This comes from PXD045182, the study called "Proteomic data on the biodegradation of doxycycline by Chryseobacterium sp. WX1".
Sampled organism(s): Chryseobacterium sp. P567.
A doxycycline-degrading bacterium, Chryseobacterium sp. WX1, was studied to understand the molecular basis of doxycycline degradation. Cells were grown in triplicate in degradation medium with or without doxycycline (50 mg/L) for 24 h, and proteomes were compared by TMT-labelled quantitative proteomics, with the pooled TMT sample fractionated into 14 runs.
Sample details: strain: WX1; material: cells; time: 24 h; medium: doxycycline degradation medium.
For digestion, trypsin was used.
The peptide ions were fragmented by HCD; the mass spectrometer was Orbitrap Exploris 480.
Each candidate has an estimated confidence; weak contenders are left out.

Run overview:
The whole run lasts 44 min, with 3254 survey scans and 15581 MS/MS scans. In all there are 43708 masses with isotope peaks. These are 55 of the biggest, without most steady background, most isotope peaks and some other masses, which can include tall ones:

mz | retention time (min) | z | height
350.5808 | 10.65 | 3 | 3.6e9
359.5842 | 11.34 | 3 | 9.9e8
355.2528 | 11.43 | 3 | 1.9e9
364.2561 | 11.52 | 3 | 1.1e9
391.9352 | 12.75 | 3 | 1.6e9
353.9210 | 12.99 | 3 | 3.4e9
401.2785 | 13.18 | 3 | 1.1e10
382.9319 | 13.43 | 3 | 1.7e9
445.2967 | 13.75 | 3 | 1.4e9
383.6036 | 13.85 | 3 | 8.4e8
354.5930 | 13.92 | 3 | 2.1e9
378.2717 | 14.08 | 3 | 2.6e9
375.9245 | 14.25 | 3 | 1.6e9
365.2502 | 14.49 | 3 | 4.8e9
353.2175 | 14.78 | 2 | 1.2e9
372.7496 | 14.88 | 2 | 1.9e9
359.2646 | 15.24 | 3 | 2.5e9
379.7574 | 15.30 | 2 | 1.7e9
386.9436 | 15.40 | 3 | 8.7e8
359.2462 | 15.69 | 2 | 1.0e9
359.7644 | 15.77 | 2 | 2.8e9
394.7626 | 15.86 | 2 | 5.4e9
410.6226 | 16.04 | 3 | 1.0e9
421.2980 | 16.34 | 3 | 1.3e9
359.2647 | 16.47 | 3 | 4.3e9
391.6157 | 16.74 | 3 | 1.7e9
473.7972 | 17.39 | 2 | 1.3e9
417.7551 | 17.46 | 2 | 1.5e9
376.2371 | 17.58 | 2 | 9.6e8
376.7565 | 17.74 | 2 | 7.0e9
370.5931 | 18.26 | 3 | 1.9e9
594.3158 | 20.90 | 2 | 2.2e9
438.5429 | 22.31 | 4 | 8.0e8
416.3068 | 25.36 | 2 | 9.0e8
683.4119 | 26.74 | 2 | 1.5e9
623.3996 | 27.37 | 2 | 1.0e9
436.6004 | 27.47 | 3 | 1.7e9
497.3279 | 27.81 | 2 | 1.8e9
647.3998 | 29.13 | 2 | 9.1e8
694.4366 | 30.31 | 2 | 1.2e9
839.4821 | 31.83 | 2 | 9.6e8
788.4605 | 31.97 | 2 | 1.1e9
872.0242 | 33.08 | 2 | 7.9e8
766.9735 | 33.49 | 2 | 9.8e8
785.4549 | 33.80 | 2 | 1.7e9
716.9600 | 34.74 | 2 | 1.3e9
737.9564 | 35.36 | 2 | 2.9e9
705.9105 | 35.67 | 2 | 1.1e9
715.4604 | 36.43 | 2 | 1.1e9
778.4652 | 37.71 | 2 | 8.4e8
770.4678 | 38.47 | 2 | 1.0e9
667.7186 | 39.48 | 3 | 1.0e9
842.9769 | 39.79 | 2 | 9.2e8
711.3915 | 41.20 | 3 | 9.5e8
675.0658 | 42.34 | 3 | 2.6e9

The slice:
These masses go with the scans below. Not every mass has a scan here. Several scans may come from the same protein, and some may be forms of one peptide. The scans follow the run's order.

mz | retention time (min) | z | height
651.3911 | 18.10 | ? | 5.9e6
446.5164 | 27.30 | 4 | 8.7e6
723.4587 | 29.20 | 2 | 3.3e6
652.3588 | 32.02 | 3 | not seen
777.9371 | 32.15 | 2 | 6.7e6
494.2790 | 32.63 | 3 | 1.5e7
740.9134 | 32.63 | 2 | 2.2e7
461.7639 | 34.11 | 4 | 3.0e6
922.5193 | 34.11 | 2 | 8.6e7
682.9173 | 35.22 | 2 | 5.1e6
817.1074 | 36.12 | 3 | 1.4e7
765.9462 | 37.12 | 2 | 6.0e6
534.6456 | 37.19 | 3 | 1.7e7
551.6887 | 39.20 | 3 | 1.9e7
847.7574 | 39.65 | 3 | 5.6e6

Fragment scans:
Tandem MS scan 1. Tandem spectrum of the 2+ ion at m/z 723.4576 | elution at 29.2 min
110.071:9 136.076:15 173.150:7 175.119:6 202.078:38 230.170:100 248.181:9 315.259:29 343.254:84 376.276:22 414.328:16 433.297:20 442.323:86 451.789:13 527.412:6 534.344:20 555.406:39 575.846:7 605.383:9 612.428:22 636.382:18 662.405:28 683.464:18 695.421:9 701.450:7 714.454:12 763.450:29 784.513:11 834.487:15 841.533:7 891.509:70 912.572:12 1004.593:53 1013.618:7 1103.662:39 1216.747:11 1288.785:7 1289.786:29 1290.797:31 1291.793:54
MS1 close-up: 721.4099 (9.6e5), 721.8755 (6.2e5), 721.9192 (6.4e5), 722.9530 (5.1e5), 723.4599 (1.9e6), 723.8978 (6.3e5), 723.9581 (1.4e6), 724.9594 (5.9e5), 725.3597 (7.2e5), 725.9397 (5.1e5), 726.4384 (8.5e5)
Assignments: 376.276: y1, 433.297: y2, 534.344: y3, 605.383: y4, 662.405: y5, 763.450: y6, 834.487: y7, 891.509: y8, 1004.593: y9, 1103.662: y10, 343.254: b1, 442.323: b2, 555.406: b3, 612.428: b4, 683.464: b5, 784.513: b6, 841.533: b7, 912.572: b8, 1013.618: b9, 315.259: a1, 414.328: a2, 527.412: a3, 714.454: precursor-H2O++, 230.170: tag ion
Leading candidate: [+229.1629]-LVIGATGATGK[+229.1629] 0.99
From: Semialdehyde dehydrogenase (EU348_11340, A0A411DMZ3, Chryseobacterium indologenes)

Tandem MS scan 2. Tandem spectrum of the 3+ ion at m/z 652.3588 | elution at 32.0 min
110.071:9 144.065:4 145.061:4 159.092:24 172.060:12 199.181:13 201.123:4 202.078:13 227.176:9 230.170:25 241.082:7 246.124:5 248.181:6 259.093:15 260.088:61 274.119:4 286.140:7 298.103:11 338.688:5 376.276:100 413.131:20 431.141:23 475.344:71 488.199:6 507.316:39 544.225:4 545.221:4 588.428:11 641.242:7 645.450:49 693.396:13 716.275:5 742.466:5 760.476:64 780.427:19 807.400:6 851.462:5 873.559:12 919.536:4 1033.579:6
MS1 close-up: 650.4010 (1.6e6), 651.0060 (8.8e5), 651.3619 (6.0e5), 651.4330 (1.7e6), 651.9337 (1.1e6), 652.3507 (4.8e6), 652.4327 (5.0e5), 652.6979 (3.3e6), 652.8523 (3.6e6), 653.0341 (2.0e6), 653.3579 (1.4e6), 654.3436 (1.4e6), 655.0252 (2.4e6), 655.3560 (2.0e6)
Assignments: 376.276: y1, 507.316: y2, 693.396: y3, 780.427: y4, 851.462: y5, 227.176: b2, 919.536: b9, 1033.579: b10, 338.688: y3-NH3++, 199.181: a2, 110.071: imm H, 159.092: imm W, 230.170: tag ion
Leading candidate: LILLHGANSNAASWMK[+229.1629] 0.90
From: Alpha/beta hydrolase (EU348_06875, A0A411DKM3, Chryseobacterium indologenes)

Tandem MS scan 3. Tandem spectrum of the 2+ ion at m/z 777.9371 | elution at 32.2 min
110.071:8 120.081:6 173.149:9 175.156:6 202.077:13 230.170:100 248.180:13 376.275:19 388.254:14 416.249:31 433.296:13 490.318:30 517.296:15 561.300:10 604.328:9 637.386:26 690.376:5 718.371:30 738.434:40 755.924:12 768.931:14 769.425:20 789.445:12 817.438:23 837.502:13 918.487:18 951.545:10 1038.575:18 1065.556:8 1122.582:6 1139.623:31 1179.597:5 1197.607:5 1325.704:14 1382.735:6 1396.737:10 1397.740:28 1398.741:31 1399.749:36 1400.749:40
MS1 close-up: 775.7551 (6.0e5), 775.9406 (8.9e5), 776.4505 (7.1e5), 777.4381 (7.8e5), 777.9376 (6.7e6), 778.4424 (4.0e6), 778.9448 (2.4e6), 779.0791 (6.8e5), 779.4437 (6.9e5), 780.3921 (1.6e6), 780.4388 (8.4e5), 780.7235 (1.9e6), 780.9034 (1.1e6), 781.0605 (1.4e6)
Assignments: 376.275: y1, 433.296: y2, 490.318: y3, 637.386: y4, 738.434: y5, 837.502: y6, 951.545: y7, 1038.575: y8, 1139.623: y9, 416.249: b1, 517.296: b2, 604.328: b3, 718.371: b4, 817.438: b5, 918.487: b6, 1065.556: b7, 1122.582: b8, 1179.597: b9, 388.254: a1, 690.376: a4, 789.445: a5, 768.931: precursor-H2O++, 769.425: precursor-NH3++, 120.081: imm F, 230.170: tag ion
Leading candidate: [+229.1629]-WTSNVTFGGK[+229.1629] 0.99
From: SMP-30/gluconolactonase/LRE family protein (CRDW_39400, A0ABM8KC06, Chryseobacterium gambrini)

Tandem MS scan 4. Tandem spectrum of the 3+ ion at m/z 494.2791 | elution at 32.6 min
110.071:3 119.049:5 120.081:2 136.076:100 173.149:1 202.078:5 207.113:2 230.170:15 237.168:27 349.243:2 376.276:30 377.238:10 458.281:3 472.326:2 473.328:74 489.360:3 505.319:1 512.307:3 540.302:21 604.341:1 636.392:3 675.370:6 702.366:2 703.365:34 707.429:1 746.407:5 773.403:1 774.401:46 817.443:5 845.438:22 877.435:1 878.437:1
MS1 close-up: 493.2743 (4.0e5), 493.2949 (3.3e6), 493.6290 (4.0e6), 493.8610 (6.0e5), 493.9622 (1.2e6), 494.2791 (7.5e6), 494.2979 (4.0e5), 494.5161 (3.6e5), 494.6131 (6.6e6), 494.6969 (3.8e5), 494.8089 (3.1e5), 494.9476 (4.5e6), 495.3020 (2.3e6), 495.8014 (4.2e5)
Assignments: 376.276: y1, 473.328: y2, 237.168: y2++, 636.392: y3, 707.429: y4, 377.238: b1, 540.302: b2, 703.365: b3, 774.401: b4, 845.438: b5, 349.243: a1, 512.307: a2, 675.370: a3, 746.407: a4, 817.443: a5, 120.081: imm F, 136.076: imm Y, 230.170: tag ion
Leading candidate: [+229.1629]-FYYAAYPK[+229.1629] 0.99
From: Uncharacterized protein (AOB46_17270, A0A0N0ZWN1, Chryseobacterium indologenes)

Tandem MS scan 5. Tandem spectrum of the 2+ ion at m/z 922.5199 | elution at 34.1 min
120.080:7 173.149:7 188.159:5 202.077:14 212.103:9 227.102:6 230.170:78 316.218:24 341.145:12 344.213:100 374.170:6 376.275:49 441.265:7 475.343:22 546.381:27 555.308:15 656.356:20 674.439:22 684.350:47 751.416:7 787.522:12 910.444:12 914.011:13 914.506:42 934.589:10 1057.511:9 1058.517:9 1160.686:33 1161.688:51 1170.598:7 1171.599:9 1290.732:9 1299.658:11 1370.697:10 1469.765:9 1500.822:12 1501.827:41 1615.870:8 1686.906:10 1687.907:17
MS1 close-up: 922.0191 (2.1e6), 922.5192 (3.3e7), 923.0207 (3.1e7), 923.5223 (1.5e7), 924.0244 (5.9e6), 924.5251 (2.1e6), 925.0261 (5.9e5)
Assignments: 376.275: y1, 475.343: y2, 546.381: y3, 674.439: y4, 787.522: y5, 934.589: y6, 1160.686: y8, 1500.822: y11, 344.213: b1, 441.265: b2, 555.308: b3, 684.350: b4, 910.444: b6, 1057.511: b7, 1170.598: b8, 316.218: a1, 656.356: a4, 914.011: precursor-NH3++, 212.103: int PN, 227.102: int EP, 341.145: int PNE, 374.170: int PEF, 120.080: imm F, 230.170: tag ion, 1058.517: b7 13C, 1171.599: b8 13C
Leading candidate: [+229.1629]-NPNEPEFLQAVK[+229.1629] 0.99
From: Glutamate dehydrogenase (EU348_18330, A0A411DRP5, Chryseobacterium indologenes)

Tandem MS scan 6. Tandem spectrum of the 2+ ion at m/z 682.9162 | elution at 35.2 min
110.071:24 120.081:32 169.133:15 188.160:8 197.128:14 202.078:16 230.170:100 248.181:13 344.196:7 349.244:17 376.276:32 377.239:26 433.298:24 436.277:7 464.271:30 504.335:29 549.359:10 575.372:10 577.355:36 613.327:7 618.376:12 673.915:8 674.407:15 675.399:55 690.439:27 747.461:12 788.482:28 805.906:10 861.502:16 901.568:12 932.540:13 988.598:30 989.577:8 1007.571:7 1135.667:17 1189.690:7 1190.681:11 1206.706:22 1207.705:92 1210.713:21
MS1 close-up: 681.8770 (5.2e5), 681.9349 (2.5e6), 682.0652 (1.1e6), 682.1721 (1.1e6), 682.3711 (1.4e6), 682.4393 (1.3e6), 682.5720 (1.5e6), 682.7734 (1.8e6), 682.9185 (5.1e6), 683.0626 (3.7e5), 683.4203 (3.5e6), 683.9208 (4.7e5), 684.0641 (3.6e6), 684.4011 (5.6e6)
Assignments: 376.276: y1, 433.298: y2, 504.335: y3, 618.376: y4, 675.399: y5, 788.482: y6, 901.568: y7, 988.598: y8, 377.239: b1, 464.271: b2, 577.355: b3, 690.439: b4, 747.461: b5, 861.502: b6, 932.540: b7, 349.244: a1, 436.277: a2, 549.359: a3, 673.915: precursor-H2O++, 674.407: precursor-NH3++, 120.081: imm F, 230.170: tag ion
Leading candidate: [+229.1629]-FSLLGNAGK[+229.1629] 0.99
From: Alpha/beta hydrolase (EU348_06875, A0A411DKM3, Chryseobacterium indologenes)

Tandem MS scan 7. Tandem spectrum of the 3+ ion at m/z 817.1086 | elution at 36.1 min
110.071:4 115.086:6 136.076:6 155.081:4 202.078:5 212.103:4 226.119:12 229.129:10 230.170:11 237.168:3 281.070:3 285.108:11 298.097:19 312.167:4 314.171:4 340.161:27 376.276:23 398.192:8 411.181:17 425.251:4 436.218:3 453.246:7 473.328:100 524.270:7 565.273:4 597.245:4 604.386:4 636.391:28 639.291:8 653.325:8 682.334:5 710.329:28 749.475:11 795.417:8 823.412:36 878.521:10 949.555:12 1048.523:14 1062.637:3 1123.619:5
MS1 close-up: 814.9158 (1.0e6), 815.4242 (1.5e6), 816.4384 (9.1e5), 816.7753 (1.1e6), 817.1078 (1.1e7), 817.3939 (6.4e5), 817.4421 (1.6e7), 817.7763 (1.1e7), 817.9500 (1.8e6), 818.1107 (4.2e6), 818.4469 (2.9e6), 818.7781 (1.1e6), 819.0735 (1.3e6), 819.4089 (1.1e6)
Assignments: 376.276: y1, 473.328: y2, 237.168: y2++, 636.391: y3, 749.475: y4, 878.521: y5, 949.555: y6, 1062.637: y7, 298.097: b2, 411.181: b3, 524.270: b4, 639.291: b5, 710.329: b6, 823.412: b7, 1048.523: b9, 682.334: a6, 795.417: a7, 155.081: int PG, 212.103: int PGG, 226.119: int PQ, 314.171: int LAE, 340.161: int QPGG, 453.246: int PGGQL, 565.273: int PQPGGQ, 110.071: imm H, 136.076: imm Y, 230.170: tag ion
Leading candidate: C[+57.0215]HIIDALPQPGGQLAELYPK[+229.1629] 0.99
From: Ferredoxin--NADP reductase (EU348_15390, A0A411DQ48, Chryseobacterium indologenes)

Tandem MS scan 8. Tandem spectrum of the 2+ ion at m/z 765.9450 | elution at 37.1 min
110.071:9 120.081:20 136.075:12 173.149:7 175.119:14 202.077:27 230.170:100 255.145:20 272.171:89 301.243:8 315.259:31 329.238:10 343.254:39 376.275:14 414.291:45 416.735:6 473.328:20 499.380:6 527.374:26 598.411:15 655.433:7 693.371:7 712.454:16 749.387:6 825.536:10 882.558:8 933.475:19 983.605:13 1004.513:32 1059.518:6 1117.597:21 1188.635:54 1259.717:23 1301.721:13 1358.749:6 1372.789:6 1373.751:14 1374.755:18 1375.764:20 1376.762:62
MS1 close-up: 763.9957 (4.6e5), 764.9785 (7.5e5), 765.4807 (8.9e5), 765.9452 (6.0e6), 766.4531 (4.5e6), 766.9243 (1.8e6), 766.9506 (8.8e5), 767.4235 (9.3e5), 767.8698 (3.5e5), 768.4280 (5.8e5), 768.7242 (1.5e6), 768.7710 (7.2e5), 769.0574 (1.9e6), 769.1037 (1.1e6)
Assignments: 175.119: y1, 272.171: y2, 933.475: y9, 1004.513: y10, 1117.597: y11, 1188.635: y12, 343.254: b1, 414.291: b2, 527.374: b3, 598.411: b4, 655.433: b5, 712.454: b6, 825.536: b7, 882.558: b8, 983.605: b9, 1259.717: b11, 255.145: y2-NH3, 315.259: a1, 499.380: a3, 120.081: imm F, 230.170: tag ion
Leading candidate: [+229.1629]-IAIAGGLGTFEPR 0.99
From: Ferredoxin--NADP reductase (EU348_15390, A0A411DQ48, Chryseobacterium indologenes)

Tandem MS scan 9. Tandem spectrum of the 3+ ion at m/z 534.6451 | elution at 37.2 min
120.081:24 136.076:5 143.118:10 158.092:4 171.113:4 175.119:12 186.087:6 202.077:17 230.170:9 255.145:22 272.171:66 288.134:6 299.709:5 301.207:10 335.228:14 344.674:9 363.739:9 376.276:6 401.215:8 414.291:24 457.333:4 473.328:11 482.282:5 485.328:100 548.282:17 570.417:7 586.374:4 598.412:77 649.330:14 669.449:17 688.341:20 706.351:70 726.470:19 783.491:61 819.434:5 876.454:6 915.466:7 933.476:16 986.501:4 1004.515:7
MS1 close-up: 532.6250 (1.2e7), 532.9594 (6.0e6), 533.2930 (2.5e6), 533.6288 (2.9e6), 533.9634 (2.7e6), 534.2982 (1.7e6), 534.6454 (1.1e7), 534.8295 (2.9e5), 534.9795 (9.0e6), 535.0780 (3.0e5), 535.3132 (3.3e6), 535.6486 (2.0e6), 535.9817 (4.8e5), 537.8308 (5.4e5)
Compared with scan 8, this peptide measures about 71.04 Da heavier. Recurring here: that scan's y1, y2, y9 and y10. Moved by the same mass: scan 8's b1 to 414.291 (b2 here), b2 to 485.328 (b3 here), b3 to 598.412 (b4 here), b4 to 669.449 (b5 here), b5 to 726.470 (b6 here).
Assignments: 175.119: y1, 272.171: y2, 401.215: y3, 548.282: y4, 649.330: y5, 706.351: y6, 819.434: y7, 876.454: y8, 933.476: y9, 1004.515: y10, 301.207: b1, 414.291: b2, 485.328: b3, 598.412: b4, 669.449: b5, 726.470: b6, 783.491: b7, 158.092: y1-NH3, 255.145: y2-NH3, 688.341: y6-H2O, 344.674: y6-H2O++, 915.466: y9-H2O, 986.501: y10-H2O, 457.333: a3, 570.417: a4, 143.118: int GL-CO, 171.113: int GL, 186.087: int AGG, 120.081: imm F, 230.170: tag ion
Leading candidate: [+229.1629]-AIAIAGGLGTFEPR 0.99
From: Ferredoxin--NADP reductase (EU348_15390, A0A411DQ48, Chryseobacterium indologenes)

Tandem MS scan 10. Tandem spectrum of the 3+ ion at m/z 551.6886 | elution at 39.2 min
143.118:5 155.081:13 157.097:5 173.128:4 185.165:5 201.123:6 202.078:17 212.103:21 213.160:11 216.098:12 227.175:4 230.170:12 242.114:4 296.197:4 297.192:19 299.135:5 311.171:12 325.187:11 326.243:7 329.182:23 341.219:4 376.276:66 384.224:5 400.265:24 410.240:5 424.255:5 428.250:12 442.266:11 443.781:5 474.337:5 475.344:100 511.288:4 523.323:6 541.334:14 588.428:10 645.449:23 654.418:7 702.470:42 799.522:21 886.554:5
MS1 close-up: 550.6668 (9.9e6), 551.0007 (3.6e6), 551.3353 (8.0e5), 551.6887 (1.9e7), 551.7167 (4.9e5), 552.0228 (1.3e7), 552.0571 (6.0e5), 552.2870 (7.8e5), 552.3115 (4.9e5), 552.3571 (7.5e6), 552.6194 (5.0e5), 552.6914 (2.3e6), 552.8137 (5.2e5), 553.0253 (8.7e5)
Assignments: 376.276: y1, 475.344: y2, 588.428: y3, 645.449: y4, 702.470: y5, 799.522: y6, 400.265: y6++, 886.554: y7, 443.781: y7++, 201.123: b2, 329.182: b3, 442.266: b4, 541.334: b5, 654.418: b6, 311.171: b3-H2O, 424.255: b4-H2O, 523.323: b5-H2O, 173.128: a2, 155.081: int PG, 185.165: int LV-CO, 212.103: int PGG, 213.160: int LV, 216.098: int SQ, 227.175: int LL, 242.114: int SPG, 299.135: int SPGG, 325.187: int PGGI, 326.243: int LVL, 341.219: int QLV, 428.250: int SQLV, 230.170: tag ion
Leading candidate: ISQLVLLSPGGIVK[+229.1629] 0.99
From: Alpha/beta hydrolase (EU348_06875, A0A411DKM3, Chryseobacterium indologenes)

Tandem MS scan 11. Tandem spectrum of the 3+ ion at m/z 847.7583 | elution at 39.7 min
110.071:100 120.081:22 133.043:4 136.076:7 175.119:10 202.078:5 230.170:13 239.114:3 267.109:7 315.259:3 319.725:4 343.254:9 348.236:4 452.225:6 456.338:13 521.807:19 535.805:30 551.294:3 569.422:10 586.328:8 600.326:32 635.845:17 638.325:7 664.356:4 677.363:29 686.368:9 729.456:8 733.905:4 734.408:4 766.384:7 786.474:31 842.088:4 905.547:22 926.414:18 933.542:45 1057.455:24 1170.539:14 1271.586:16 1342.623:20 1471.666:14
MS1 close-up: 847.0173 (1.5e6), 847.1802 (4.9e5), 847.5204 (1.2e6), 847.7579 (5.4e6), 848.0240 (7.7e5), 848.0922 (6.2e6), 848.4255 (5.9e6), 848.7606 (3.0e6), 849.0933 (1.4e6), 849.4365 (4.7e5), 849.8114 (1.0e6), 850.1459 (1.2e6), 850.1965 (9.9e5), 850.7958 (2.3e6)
Assignments: 175.119: y1, 452.225: y3, 551.294: y4, 638.325: y5, 766.384: y6, 926.414: y7, 1057.455: y8, 1170.539: y9, 1271.586: y10, 1342.623: y11, 1471.666: y12, 343.254: b1, 456.338: b2, 569.422: b3, 729.456: b4, 786.474: b5, 933.542: b6, 535.805: b7++, 600.326: b8++, 635.845: b9++, 686.368: b10++, 677.363: b10-H2O++, 733.905: b11-H2O++, 315.259: a1, 905.547: a6, 842.088: precursor-NH3+++, 239.114: int HE-CO, 267.109: int HE, 110.071: imm H, 120.081: imm F, 133.043: imm C(cam), 136.076: imm Y, 230.170: tag ion, 734.408: b11-H2O++ 13C
Leading candidate: [+229.1629]-LILC[+57.0215]GFHEATLMC[+57.0215]QSVYNR 0.99
From: Ferredoxin--NADP reductase (EU348_15390, A0A411DQ48, Chryseobacterium indologenes)

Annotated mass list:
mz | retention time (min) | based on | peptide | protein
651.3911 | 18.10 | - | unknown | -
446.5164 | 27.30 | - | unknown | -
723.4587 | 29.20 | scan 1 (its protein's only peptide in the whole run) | [+229.1629]-LVIGATGATGK[+229.1629] | Semialdehyde dehydrogenase (A0A411DMZ3) (rests on one peptide)
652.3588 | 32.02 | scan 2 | LILLHGANSNAASWMK[+229.1629] | Alpha/beta hydrolase (A0A411DKM3)
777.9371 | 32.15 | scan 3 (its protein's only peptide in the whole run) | [+229.1629]-WTSNVTFGGK[+229.1629] | SMP-30/gluconolactonase/LRE family protein (A0ABM8KC06) (rests on one peptide)
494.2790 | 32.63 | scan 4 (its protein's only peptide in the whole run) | [+229.1629]-FYYAAYPK[+229.1629] | Uncharacterized protein (A0A0N0ZWN1) (rests on one peptide)
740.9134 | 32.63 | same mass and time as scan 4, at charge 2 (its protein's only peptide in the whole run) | [+229.1629]-FYYAAYPK[+229.1629] | Uncharacterized protein (A0A0N0ZWN1) (rests on one peptide)
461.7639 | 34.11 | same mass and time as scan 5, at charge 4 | [+229.1629]-NPNEPEFLQAVK[+229.1629] | Glutamate dehydrogenase (A0A411DRP5)
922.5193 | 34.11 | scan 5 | [+229.1629]-NPNEPEFLQAVK[+229.1629] | Glutamate dehydrogenase (A0A411DRP5)
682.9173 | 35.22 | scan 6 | [+229.1629]-FSLLGNAGK[+229.1629] | Alpha/beta hydrolase (A0A411DKM3)
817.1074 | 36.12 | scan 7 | C[+57.0215]HIIDALPQPGGQLAELYPK[+229.1629] | Ferredoxin--NADP reductase (A0A411DQ48)
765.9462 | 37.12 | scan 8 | [+229.1629]-IAIAGGLGTFEPR | Ferredoxin--NADP reductase (A0A411DQ48)
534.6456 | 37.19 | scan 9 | [+229.1629]-AIAIAGGLGTFEPR | Ferredoxin--NADP reductase (A0A411DQ48)
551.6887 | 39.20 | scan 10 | ISQLVLLSPGGIVK[+229.1629] | Alpha/beta hydrolase (A0A411DKM3)
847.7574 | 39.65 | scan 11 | [+229.1629]-LILC[+57.0215]GFHEATLMC[+57.0215]QSVYNR | Ferredoxin--NADP reductase (A0A411DQ48)

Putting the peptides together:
- Scans 2, 6 and 10: 3 peptides of Alpha/beta hydrolase (EU348_06875, A0A411DKM3, Chryseobacterium indologenes). These scans cover residues 56-71, 145-158 and 170-178 of its 284 residues.
- Scans 7, 8, 9 and 11: 4 peptides of Ferredoxin--NADP reductase (EU348_15390, A0A411DQ48, Chryseobacterium indologenes). These scans cover residues 29-48, 111-124 and 297-315 of its 351 residues.